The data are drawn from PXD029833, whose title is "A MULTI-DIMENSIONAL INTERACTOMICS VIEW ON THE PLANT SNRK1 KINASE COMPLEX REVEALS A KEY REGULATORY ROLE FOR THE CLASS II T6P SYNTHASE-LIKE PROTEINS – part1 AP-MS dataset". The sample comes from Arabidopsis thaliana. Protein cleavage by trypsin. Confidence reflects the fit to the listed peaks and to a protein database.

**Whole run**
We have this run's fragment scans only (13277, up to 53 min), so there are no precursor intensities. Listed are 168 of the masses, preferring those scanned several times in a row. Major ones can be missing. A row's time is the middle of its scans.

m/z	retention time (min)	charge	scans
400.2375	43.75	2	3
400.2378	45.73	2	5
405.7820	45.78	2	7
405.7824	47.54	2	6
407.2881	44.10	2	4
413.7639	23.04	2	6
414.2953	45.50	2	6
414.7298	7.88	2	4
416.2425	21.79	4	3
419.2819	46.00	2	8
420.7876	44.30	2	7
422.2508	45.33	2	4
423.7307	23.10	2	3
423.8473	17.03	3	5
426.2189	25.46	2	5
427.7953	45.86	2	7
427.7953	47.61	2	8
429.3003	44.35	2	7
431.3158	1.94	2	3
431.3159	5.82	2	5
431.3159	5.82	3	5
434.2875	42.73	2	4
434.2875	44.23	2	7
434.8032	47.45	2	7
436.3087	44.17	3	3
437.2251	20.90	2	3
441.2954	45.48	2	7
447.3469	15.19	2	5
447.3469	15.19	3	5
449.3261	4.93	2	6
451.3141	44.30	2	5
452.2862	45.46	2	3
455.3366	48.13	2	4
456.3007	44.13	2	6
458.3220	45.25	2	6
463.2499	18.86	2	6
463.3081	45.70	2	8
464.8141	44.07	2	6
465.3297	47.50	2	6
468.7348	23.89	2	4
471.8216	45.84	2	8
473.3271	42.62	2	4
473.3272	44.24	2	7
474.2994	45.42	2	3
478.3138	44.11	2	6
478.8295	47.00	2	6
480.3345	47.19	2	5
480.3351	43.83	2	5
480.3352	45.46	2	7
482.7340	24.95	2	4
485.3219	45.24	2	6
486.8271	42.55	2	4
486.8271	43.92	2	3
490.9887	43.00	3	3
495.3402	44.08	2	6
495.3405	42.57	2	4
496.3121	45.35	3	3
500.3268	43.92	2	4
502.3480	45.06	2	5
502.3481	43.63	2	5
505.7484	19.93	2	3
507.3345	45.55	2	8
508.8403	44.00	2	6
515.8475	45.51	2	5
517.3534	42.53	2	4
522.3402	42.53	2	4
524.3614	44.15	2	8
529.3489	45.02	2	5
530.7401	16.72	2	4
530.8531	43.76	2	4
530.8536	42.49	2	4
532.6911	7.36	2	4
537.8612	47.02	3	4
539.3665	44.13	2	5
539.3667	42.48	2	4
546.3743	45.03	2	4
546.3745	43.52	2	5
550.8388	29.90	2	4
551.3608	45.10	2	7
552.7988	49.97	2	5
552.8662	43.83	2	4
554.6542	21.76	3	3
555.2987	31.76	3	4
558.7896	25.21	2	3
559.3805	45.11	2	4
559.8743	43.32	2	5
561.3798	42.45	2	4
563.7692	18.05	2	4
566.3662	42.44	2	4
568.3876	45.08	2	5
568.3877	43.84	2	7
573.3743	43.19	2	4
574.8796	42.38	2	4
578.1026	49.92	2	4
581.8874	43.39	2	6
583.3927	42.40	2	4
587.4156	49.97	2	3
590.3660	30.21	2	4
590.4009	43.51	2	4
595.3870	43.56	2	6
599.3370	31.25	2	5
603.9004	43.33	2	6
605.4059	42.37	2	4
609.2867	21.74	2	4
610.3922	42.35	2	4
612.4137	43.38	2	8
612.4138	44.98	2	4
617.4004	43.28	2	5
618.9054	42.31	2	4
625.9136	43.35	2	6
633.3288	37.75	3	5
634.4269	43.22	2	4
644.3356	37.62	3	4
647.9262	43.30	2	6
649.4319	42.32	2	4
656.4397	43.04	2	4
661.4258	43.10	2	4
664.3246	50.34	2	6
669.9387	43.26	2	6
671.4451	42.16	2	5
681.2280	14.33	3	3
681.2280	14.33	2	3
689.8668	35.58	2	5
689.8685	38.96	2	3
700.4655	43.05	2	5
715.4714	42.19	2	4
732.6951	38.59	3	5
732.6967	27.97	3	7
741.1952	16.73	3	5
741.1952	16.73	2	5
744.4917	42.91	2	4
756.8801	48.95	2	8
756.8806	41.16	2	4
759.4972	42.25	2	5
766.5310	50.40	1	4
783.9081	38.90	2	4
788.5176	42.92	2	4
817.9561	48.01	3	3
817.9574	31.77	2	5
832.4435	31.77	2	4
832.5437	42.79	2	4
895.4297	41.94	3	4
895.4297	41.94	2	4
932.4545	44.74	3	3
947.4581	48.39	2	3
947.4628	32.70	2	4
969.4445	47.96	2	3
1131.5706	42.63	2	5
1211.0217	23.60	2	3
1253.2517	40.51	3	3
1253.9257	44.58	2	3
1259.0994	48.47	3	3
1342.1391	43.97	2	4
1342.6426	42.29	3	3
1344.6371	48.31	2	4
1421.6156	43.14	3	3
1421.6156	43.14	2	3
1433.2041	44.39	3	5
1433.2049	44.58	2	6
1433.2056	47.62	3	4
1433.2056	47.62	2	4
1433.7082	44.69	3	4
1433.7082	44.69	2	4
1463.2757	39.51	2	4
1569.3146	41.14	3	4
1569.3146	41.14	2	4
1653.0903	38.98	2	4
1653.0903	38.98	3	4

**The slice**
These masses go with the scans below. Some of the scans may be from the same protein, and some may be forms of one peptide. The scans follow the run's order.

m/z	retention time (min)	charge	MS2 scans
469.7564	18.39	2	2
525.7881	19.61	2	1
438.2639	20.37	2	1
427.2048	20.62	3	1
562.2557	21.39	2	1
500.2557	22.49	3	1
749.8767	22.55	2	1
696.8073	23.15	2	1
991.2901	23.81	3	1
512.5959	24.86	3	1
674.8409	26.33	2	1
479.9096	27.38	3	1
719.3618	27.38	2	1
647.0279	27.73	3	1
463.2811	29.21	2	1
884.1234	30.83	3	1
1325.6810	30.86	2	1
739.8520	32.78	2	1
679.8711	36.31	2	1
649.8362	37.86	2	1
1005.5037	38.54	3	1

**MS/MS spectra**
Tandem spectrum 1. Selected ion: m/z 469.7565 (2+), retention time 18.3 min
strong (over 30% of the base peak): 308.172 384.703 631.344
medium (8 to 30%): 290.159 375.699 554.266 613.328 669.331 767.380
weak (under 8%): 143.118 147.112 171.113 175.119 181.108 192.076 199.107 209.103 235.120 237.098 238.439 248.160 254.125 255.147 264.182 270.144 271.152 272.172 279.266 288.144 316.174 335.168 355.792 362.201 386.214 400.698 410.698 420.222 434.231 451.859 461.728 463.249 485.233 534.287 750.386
Best candidate: VAHPATNTK
Confidence: 99%
Annotated peaks:
147.112: y1
248.160: y2
362.201: y3
463.249: y4
534.287: y5
631.344: y6
316.174: y6^2+
384.703: y7^2+
420.222: y8^2+
171.113: b2
308.172: b3
613.328: y6-18
750.386: y7-18
375.699: y7-18^2+
290.159: b3-18
143.118: a2
181.108: internal AH-28
209.103: internal AH
235.120: internal HP
270.144: internal PAT
485.233: internal PATNT

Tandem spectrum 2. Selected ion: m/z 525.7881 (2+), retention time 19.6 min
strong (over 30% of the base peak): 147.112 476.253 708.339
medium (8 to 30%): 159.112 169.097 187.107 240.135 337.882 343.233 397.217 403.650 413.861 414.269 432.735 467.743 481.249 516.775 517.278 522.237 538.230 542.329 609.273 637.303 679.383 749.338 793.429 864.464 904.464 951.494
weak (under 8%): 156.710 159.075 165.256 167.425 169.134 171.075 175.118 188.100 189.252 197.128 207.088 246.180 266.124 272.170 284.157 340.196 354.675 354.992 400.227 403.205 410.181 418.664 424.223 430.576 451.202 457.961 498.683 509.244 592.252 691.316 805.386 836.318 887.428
Best candidate: VSANHQAPVK
Confidence: 99%
Annotated peaks:
147.112: y1
246.180: y2
343.233: y3
414.269: y4
542.329: y5
679.383: y6
340.196: y6^2+
793.429: y7
397.217: y7^2+
864.464: y8
432.735: y8^2+
951.494: y9
476.253: y9^2+
187.107: b2
509.244: b5
637.303: b6
708.339: b7
354.675: b7^2+
805.386: b8
904.464: b9
424.223: y8-17^2+
467.743: y9-17^2+
169.097: b2-18
240.135: b3-18
691.316: b7-17
887.428: b9-17
159.112: a2
481.249: a5
516.775: prec-18^2+
517.278: prec-17^2+
159.075: internal SA
169.134: internal PV-28
197.128: internal PV
266.124: internal HQ
451.202: internal ANHQ

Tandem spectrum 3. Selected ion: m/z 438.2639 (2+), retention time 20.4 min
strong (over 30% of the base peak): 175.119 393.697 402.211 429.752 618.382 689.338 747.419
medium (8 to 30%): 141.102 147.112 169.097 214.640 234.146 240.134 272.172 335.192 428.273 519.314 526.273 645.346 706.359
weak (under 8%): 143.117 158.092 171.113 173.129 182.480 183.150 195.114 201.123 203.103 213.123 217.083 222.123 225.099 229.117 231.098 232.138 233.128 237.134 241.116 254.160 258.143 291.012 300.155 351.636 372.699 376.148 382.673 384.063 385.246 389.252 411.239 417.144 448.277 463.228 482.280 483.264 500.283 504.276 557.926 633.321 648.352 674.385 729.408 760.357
Best candidate: KEVALTSK
Confidence: 99%
Annotated peaks:
147.112: y1
234.146: y2
335.192: y3
448.277: y4
519.314: y5
618.382: y6
747.419: y7
258.143: b2
729.408: b7
240.134: b2-18
241.116: b2-17
429.752: prec-17^2+
143.117: internal VA-28
171.113: internal VA
201.123: internal EV-28
229.117: internal EV
300.155: internal EVA
385.246: internal VALT

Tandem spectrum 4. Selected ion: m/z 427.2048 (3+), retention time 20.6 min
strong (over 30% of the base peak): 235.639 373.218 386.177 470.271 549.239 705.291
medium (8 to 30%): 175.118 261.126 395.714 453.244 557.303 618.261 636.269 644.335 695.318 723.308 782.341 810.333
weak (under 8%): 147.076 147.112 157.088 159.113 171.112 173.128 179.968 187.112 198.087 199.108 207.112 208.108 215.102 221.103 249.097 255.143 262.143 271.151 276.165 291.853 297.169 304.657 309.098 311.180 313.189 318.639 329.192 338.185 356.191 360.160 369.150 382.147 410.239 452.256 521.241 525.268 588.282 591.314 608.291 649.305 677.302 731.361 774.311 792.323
Best candidate: RNDYSSSPPTR
Confidence: 99%
Annotated peaks:
175.118: y1
276.165: y2
373.218: y3
187.112: y3^2+
470.271: y4
235.639: y4^2+
557.303: y5
644.335: y6
731.361: y7
271.151: b2
386.177: b3
549.239: b4
636.269: b5
318.639: b5^2+
723.308: b6
810.333: b7
356.191: y3-17
452.256: y4-18
453.244: y4-17
369.150: b3-17
618.261: b5-18
705.291: b6-18
792.323: b7-18
521.241: a4
782.341: a7
171.112: internal PT-28
199.108: internal PT

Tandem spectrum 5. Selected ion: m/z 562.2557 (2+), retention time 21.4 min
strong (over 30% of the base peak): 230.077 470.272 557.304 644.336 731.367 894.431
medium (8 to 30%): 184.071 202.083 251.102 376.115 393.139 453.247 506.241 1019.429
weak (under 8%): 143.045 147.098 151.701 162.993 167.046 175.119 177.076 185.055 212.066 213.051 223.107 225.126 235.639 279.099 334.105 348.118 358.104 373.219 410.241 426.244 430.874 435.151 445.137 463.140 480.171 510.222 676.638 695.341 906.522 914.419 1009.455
Against scan 4, the neutral mass is about 156.10 Da lighter. The peaks in common include scan 4's y1, y3, y4, y5, y6 and y7. Moved by the same mass: that scan's b3 to 230.077 (b2 here), b4 to 393.139 (b3 here), b5 to 480.171 (b4 here).
Best candidate: NDYSSSPPTR
Confidence: 99%
Annotated peaks:
175.119: y1
373.219: y3
470.272: y4
557.304: y5
644.336: y6
731.367: y7
894.431: y8
1009.455: y9
230.077: b2
393.139: b3
480.171: b4
453.247: y4-17
212.066: b2-18
213.051: b2-17
376.115: b3-17
202.083: a2
223.107: internal YS-28
251.102: internal YS
279.099: internal DY

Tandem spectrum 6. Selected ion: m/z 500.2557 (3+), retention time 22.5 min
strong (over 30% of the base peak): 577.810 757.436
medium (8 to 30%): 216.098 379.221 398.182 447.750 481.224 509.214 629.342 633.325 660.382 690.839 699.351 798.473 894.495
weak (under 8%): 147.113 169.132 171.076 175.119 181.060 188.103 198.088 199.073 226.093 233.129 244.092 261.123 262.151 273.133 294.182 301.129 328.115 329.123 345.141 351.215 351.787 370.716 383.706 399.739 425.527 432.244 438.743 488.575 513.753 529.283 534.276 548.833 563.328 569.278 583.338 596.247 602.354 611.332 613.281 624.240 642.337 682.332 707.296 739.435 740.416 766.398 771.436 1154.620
Best candidate: TNEPYHPPRPYK
Confidence: 99%
Annotated peaks:
147.113: y1
563.328: y4
660.382: y5
757.436: y6
379.221: y6^2+
894.495: y7
447.750: y7^2+
529.283: y8^2+
1154.620: y9
577.810: y9^2+
642.337: y10^2+
699.351: y11^2+
216.098: b2
345.141: b3
740.416: y6-17
633.325: y10-18^2+
690.839: y11-17^2+
198.088: b2-18
199.073: b2-17
328.115: b3-17
188.103: a2
233.129: internal PY-28
244.092: internal NE
261.123: internal PY
273.133: internal YH-28
301.129: internal YH
351.215: internal PPR
398.182: internal PYH
611.332: internal PPRPY

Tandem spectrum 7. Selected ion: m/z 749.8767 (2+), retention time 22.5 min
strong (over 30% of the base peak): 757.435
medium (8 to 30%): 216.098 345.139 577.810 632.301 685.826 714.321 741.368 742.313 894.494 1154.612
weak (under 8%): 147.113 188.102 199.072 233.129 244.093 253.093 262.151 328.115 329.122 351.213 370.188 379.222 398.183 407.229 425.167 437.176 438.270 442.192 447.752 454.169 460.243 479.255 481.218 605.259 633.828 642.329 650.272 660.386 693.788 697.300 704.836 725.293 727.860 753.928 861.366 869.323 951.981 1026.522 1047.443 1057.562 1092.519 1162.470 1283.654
The same neutral mass as scan 6, in a different charge state and at about the same time. The peaks in common include scan 6's y5, y6, y6^2+, y7, y7^2+, y9, y9^2+ and y10^2+.
Best candidate: TNEPYHPPRPYK
Confidence: 99%
Annotated peaks:
147.113: y1
407.229: y3
660.386: y5
757.435: y6
379.222: y6^2+
894.494: y7
447.752: y7^2+
1057.562: y8
1154.612: y9
577.810: y9^2+
1283.654: y10
642.329: y10^2+
216.098: b2
345.139: b3
442.192: b4
605.259: b5
742.313: b6
1092.519: b9
199.072: b2-17
328.115: b3-17
425.167: b4-17
725.293: b6-17
188.102: a2
714.321: a6
741.368: prec-17^2+
244.093: internal NE
351.213: internal PPR
398.183: internal PYH

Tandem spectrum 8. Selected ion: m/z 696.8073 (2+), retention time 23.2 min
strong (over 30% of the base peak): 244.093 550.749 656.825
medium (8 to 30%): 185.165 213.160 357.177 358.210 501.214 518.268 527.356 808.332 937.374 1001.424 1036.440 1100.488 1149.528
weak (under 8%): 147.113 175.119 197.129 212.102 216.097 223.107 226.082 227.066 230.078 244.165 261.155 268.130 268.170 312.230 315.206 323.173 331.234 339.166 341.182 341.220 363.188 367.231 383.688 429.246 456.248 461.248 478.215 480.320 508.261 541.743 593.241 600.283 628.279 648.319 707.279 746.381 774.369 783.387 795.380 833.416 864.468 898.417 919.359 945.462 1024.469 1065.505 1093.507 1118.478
Best candidate: DQLVETNDDSEK
Confidence: 99%
Annotated peaks:
147.113: y1
363.188: y3
478.215: y4
593.241: y5
707.279: y6
808.332: y7
937.374: y8
1036.440: y9
1149.528: y10
244.093: b2
357.177: b3
456.248: b4
919.359: y8-18
226.082: b2-18
227.066: b2-17
339.166: b3-18
216.097: a2
341.220: internal QLV

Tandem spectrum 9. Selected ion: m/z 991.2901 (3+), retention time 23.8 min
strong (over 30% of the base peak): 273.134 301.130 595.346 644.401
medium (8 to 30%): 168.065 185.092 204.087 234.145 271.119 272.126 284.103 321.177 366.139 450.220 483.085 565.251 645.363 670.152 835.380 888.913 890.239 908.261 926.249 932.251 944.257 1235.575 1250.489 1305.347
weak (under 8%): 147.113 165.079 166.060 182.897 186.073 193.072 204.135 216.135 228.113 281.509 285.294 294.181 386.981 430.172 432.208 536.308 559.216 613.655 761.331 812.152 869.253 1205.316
Best candidate: no peptide assigned

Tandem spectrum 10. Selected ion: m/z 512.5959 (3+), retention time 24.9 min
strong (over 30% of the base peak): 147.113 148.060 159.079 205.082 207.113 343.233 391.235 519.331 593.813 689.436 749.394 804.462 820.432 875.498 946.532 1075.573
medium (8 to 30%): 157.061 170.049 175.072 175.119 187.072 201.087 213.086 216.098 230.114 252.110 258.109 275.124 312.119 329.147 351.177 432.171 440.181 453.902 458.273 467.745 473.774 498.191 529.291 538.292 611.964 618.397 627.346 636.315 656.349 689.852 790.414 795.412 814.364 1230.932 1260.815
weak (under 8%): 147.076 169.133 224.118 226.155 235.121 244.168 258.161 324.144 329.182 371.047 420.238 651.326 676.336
Best candidate: SASSQEAADAVKPFK
Confidence: 99%
Annotated peaks:
147.113: y1
391.235: y3
519.331: y4
618.397: y5
689.436: y6
804.462: y7
875.498: y8
946.532: y9
473.774: y9^2+
1075.573: y10
538.292: y10^2+
159.079: b2
529.291: y10-18^2+
593.813: y11-17^2+
147.076: internal SS-28
157.061: internal SS-18
175.072: internal SS
187.072: internal AD
201.087: internal EA
216.098: internal SQ
226.155: internal KP
230.114: internal QE-28
258.109: internal QE
329.147: internal QEA
432.171: internal SSQE

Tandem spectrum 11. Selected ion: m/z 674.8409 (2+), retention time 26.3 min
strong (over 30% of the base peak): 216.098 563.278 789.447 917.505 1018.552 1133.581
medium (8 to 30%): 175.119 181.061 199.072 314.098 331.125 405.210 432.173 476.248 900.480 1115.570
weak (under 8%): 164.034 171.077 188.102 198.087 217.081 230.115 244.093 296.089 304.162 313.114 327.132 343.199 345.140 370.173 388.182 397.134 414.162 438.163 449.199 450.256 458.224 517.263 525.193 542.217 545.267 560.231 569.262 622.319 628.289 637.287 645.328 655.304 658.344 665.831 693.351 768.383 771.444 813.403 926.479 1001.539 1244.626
Best candidate: SQDTQLLSATER
Confidence: 99%
Annotated peaks:
175.119: y1
304.162: y2
405.210: y3
476.248: y4
563.278: y5
789.447: y7
917.505: y8
1018.552: y9
1133.581: y10
216.098: b2
331.125: b3
432.173: b4
560.231: b5
388.182: y3-17
545.267: y5-18
900.480: y8-17
450.256: y8-18^2+
1115.570: y10-18
622.319: y11-18^2+
198.087: b2-18
199.072: b2-17
313.114: b3-18
314.098: b3-17
414.162: b4-18
542.217: b5-18
655.304: b6-18
768.383: b7-18
188.102: a2
665.831: prec-18^2+
217.081: internal DT
230.115: internal TQ
244.093: internal QD
327.132: internal QDT-18
343.199: internal TQL
345.140: internal QDT
458.224: internal DTQL

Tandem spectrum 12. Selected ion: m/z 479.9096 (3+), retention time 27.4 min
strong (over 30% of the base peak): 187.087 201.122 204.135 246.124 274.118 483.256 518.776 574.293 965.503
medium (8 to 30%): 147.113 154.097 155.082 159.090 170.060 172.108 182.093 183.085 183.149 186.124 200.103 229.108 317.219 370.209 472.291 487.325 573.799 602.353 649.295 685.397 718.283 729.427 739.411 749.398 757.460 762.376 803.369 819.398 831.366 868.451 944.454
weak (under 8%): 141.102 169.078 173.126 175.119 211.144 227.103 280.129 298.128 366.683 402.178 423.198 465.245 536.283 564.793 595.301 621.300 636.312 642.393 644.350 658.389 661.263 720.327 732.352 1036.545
Best candidate: SWQAPEHDGLLGK
Confidence: 99%
Annotated peaks:
147.113: y1
204.135: y2
317.219: y3
487.325: y5
602.353: y6
739.411: y7
370.209: y7^2+
868.451: y8
965.503: y9
483.256: y9^2+
1036.545: y10
518.776: y10^2+
274.118: b2
402.178: b3
186.124: y2-18
573.799: y11-18^2+
574.293: y11-17^2+
246.124: a2
172.108: internal QA-28
200.103: internal QA
227.103: internal PE
423.198: internal HDGL
649.295: internal PEHDGL
159.090: imm. W

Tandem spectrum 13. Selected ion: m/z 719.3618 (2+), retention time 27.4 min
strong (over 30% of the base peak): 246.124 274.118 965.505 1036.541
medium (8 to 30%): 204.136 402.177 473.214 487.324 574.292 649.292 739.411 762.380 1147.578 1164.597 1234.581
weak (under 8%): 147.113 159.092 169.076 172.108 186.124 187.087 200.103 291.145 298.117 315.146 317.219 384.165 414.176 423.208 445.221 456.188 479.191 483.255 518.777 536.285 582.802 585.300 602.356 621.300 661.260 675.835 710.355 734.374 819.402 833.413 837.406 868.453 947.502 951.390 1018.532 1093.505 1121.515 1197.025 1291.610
Same neutral mass as scan 12, in a different charge state and at about the same time. Recurring here: that scan's y5, y6, y7, y8, y9, y9^2+, y10 and y10^2+.
Best candidate: SWQAPEHDGLLGK
Confidence: 99%
Annotated peaks:
147.113: y1
204.136: y2
317.219: y3
487.324: y5
602.356: y6
739.411: y7
868.453: y8
965.505: y9
483.255: y9^2+
1036.541: y10
518.777: y10^2+
1164.597: y11
582.802: y11^2+
675.835: y12^2+
274.118: b2
402.177: b3
473.214: b4
951.390: b8
1121.515: b10
1234.581: b11
1291.610: b12
186.124: y2-18
947.502: y9-18
1018.532: y10-18
1147.578: y11-17
574.292: y11-17^2+
384.165: b3-18
456.188: b4-17
246.124: a2
445.221: a4
1093.505: a10
710.355: prec-18^2+
172.108: internal QA-28
200.103: internal QA
315.146: internal WQ
479.191: internal PEHD
649.292: internal PEHDGL
159.092: imm. W

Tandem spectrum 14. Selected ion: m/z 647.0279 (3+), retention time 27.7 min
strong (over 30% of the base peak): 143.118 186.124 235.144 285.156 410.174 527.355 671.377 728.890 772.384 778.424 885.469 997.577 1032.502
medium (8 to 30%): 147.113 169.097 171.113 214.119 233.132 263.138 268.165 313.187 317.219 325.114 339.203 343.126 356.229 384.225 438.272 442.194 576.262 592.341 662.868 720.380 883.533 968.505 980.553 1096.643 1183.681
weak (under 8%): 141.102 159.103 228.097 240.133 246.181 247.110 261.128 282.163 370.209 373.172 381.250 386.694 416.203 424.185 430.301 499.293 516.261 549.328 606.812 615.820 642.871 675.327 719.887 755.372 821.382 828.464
Best candidate: GINVVN[Deamidated]GTSVNNGGKPLGIK
Confidence: 99%
Annotated peaks:
147.113: y1
317.219: y3
430.301: y4
527.355: y5
883.533: y9
997.577: y10
499.293: y10^2+
1096.643: y11
1183.681: y12
592.341: y12^2+
642.871: y13^2+
671.377: y14^2+
728.890: y15^2+
778.424: y16^2+
171.113: b2
285.156: b3
384.225: b4
980.553: y10-17
662.868: y14-17^2+
719.887: y15-18^2+
720.380: y15-17^2+
143.118: a2
356.229: a4
186.124: internal GK
214.119: internal NV
268.165: internal PLG
313.187: internal NVV
373.172: internal VN[Deamidated]GT
381.250: internal PLGI

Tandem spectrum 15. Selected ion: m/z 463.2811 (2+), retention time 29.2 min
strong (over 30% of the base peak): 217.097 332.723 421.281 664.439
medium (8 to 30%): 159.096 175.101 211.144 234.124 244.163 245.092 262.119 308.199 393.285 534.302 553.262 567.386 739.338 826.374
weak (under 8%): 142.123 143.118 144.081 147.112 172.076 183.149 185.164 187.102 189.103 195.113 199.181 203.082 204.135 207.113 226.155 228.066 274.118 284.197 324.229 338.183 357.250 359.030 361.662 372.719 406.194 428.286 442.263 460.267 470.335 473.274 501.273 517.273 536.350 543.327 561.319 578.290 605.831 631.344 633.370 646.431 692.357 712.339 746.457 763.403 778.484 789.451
Best candidate: FNPPIIPK
Confidence: 99%
Annotated peaks:
147.112: y1
244.163: y2
357.250: y3
470.335: y4
567.386: y5
284.197: y5^2+
664.439: y6
332.723: y6^2+
778.484: y7
262.119: b2
226.155: y2-18
245.092: b2-17
234.124: a2
183.149: internal PI-28
195.113: internal PP
211.144: internal PI
308.199: internal PPI
324.229: internal PII
421.281: internal PPII

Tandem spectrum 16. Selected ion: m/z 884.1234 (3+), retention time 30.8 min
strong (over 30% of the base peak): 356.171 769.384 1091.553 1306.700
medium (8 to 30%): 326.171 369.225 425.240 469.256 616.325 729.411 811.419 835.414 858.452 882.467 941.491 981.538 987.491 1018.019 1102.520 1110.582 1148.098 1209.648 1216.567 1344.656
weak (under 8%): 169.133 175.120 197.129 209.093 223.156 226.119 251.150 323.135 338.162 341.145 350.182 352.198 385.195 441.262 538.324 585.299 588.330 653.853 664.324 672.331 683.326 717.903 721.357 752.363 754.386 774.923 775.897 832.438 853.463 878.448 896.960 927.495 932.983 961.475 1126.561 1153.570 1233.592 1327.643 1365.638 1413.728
Best candidate: FAHLFLEEDNKPVEVLPSSEPPR
Confidence: 99%
Annotated peaks:
175.120: y1
369.225: y3
585.299: y5
672.331: y6
769.384: y7
385.195: y7^2+
882.467: y8
981.538: y9
1110.582: y10
1209.648: y11
1306.700: y12
653.853: y12^2+
717.903: y13^2+
774.923: y14^2+
832.438: y15^2+
896.960: y16^2+
961.475: y17^2+
1018.019: y18^2+
1091.553: y19^2+
1148.098: y20^2+
811.419: y21^3+
356.171: b3
469.256: b4
616.325: b5
729.411: b6
858.452: b7
987.491: b8
1102.520: b9
1216.567: b10
1344.656: b11
721.357: b12^2+
835.414: b14^2+
941.491: b16^2+
352.198: y3-17
752.363: y7-17
338.162: b3-18
1327.643: b11-17
664.324: b11-17^2+
932.983: b16-17^2+
441.262: a4
588.330: a5
878.448: prec-17^3+
169.133: internal PV-28
197.129: internal PV
223.156: internal HL-28
251.150: internal HL
326.171: internal PVE
425.240: internal PVEV
538.324: internal PVEVL

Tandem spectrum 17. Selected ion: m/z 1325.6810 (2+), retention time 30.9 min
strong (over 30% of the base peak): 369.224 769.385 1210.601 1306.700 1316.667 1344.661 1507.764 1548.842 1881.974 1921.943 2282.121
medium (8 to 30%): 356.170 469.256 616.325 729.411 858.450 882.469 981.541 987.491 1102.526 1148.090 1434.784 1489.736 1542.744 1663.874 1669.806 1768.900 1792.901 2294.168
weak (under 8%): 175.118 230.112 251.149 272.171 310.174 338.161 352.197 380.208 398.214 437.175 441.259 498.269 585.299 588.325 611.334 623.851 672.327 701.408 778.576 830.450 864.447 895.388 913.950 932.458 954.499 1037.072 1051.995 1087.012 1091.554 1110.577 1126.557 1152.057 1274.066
The same neutral mass as scan 16, at another charge and at about the same time. Shared peaks include that scan's y6, y7, y8, y9, y10, y12, y19^2+ and y20^2+.
Best candidate: FAHLFLEEDNKPVEVLPSSEPPR
Confidence: 99%
Annotated peaks:
175.118: y1
272.171: y2
369.224: y3
498.269: y4
585.299: y5
672.327: y6
769.385: y7
882.469: y8
981.541: y9
1110.577: y10
1306.700: y12
1434.784: y13
1548.842: y14
1663.874: y15
1792.901: y16
1921.943: y17
1091.554: y19^2+
1148.090: y20^2+
356.170: b3
469.256: b4
616.325: b5
729.411: b6
858.450: b7
987.491: b8
1102.526: b9
1344.661: b11
1669.806: b14
1768.900: b15
1881.974: b16
2282.121: b20
352.197: y3-17
864.447: y8-18
338.161: b3-18
441.259: a4
588.325: a5
1316.667: prec-18^2+
251.149: internal HL

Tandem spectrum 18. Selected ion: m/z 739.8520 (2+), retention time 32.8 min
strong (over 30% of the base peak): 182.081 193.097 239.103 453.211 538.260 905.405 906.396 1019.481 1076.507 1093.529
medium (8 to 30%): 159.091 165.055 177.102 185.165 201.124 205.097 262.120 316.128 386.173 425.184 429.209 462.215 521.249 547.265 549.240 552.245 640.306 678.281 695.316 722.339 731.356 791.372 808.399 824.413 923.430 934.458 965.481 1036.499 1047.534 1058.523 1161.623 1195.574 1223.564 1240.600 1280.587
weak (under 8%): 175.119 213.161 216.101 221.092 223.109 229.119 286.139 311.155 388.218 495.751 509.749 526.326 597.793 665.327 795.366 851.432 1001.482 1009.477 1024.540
Best candidate: QGSVGHELDLGFGY
Confidence: 99%
Annotated peaks:
182.081: y1
239.103: y2
386.173: y3
429.209: b5
695.316: b7
808.399: b8
923.430: b9
462.215: b9^2+
1036.499: b10
1093.529: b11
547.265: b11^2+
1240.600: b12
221.092: y2-18
425.184: y4-18
549.240: b6-17
678.281: b7-17
791.372: b8-17
905.405: b9-18
906.396: b9-17
453.211: b9-18^2+
1019.481: b10-17
509.749: b10-18^2+
1076.507: b11-17
538.260: b11-18^2+
1223.564: b12-17
1280.587: b13-17
640.306: b13-18^2+
177.102: internal GF-28
201.124: internal LD-28
205.097: internal GF
229.119: internal LD
262.120: internal GFG
286.139: internal DLG

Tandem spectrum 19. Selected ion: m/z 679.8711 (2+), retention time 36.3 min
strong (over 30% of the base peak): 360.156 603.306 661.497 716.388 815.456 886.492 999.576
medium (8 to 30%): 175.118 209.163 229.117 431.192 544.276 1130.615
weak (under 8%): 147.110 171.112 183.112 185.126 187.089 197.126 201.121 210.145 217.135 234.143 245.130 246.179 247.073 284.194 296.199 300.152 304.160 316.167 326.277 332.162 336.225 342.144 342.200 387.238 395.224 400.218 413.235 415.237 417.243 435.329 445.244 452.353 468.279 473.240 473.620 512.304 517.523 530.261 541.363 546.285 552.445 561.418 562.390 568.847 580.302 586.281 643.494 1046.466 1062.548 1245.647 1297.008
Best candidate: LDMLAVIGELER
Confidence: 99%
Annotated peaks:
175.118: y1
304.160: y2
417.243: y3
546.285: y4
603.306: y5
716.388: y6
815.456: y7
886.492: y8
999.576: y9
1130.615: y10
1245.647: y11
229.117: b2
360.156: b3
473.240: b4
544.276: b5
400.218: y3-17
586.281: y5-17
342.144: b3-18
201.121: a2
332.162: a3
445.244: a4
171.112: internal AV
185.126: internal LA
217.135: internal ML-28
245.130: internal ML
247.073: internal DM
284.194: internal LAV
300.152: internal IGE
316.167: internal MLA
413.235: internal IGEL
415.237: internal MLAV
431.192: internal DMLA

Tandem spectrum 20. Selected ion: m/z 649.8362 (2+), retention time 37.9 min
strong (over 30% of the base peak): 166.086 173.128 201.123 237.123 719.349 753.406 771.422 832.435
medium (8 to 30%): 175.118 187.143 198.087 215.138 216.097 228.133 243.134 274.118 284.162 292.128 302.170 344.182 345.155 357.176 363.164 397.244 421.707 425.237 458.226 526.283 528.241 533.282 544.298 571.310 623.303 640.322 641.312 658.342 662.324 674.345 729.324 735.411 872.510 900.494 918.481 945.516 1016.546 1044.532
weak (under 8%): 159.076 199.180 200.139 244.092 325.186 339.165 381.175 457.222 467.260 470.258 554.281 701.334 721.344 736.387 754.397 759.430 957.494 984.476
Best candidate: SLTLENLFGSAF
Confidence: 99%
Annotated peaks:
166.086: y1
237.123: y2
381.175: y4
528.241: y5
201.123: b2
302.170: b3
544.298: b5
658.342: b6
771.422: b7
918.481: b8
363.164: y4-18
284.162: b3-18
397.244: b4-18
526.283: b5-18
640.322: b6-18
753.406: b7-18
754.397: b7-17
957.494: b9-18
1044.532: b10-18
173.128: a2
641.312: prec-17^2+
159.076: internal SA
187.143: internal LT-28
198.087: internal GSA-18
200.139: internal NL-28
215.138: internal LT
216.097: internal GSA
228.133: internal NL
243.134: internal LE
244.092: internal EN
274.118: internal FGS-18
292.128: internal FGS
339.165: internal LEN-18
344.182: internal TLE
357.176: internal LEN
458.226: internal TLEN
470.258: internal LENL

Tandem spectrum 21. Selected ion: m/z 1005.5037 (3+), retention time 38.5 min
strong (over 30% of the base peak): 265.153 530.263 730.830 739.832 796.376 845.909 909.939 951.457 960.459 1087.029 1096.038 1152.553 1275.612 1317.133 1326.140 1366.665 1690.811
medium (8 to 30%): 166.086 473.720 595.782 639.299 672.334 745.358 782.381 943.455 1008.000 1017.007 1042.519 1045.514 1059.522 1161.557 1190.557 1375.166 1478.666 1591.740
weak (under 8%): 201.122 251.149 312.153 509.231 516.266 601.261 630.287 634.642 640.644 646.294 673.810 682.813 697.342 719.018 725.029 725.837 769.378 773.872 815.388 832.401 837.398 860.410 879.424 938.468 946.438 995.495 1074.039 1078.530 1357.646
Best candidate: HLEEHVSNLMSSNIVQTLGTMLDTVVF
Confidence: 99%
Annotated peaks:
166.086: y1
265.153: y2
251.149: b2
509.231: b4
646.294: b5
745.358: b6
946.438: b8
473.720: b8^2+
1059.522: b9
530.263: b9^2+
1190.557: b10
595.782: b10^2+
639.299: b11^2+
682.813: b12^2+
1478.666: b13
739.832: b13^2+
1591.740: b14
796.376: b14^2+
1690.811: b15
845.909: b15^2+
909.939: b16^2+
960.459: b17^2+
1017.007: b18^2+
1045.514: b19^2+
1096.038: b20^2+
1161.557: b21^2+
1275.612: b23^2+
1326.140: b24^2+
630.287: b11-18^2+
673.810: b12-18^2+
730.830: b13-18^2+
837.398: b15-17^2+
951.457: b17-18^2+
1008.000: b18-18^2+
1087.029: b20-18^2+
1152.553: b21-18^2+
1317.133: b24-18^2+
1366.665: b25-18^2+
201.122: internal TV

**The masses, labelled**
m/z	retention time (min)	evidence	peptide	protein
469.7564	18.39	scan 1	VAHPATNTK	-
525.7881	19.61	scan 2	VSANHQAPVK	GBF-interacting protein 1 N-terminal domain-containing protein (A0A178WAI2)
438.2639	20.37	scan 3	KEVALTSK	EMB2001
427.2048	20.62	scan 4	RNDYSSSPPTR	CBE1
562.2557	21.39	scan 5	NDYSSSPPTR	CBE1
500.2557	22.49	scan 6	TNEPYHPPRPYK	CBE1
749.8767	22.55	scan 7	TNEPYHPPRPYK	CBE1
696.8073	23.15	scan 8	DQLVETNDDSEK	CBE1
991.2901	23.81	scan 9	unlabelled	-
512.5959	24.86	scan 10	SASSQEAADAVKPFK	TGH
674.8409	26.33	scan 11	SQDTQLLSATER	CBE1
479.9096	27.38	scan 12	SWQAPEHDGLLGK	CBE1
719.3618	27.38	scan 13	SWQAPEHDGLLGK	CBE1
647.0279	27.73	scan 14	GINVVN[Deamidated]GTSVNNGGKPLGIK	CBE1
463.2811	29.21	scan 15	FNPPIIPK	TGH
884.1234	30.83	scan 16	FAHLFLEEDNKPVEVLPSSEPPR	CBE1
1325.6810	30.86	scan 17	FAHLFLEEDNKPVEVLPSSEPPR	CBE1
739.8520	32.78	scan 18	QGSVGHELDLGFGY	CBE1
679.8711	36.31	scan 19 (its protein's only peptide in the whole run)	LDMLAVIGELER	THA8L (rests on one peptide)
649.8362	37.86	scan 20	SLTLENLFGSAF	CBE1
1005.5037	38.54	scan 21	HLEEHVSNLMSSNIVQTLGTMLDTVVF	RPN11

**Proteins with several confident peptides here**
- Scans 4, 5, 6, 7, 8, 11, 12, 13, 14, 16, 17, 18 and 20: 10 peptides of Chorismate synthase (CBE1, Q56YR0). These scans cover residues 13-24, 83-93, 141-153, 182-193, 338-357, 483-505, 624-635, 664-675 and 977-990 of its 991 residues.
- Scans 10 and 15: 2 peptides of G patch domain-containing protein TGH (TGH, Q8GXN9). These scans cover residues 361-368 and 520-534 of its 930 residues.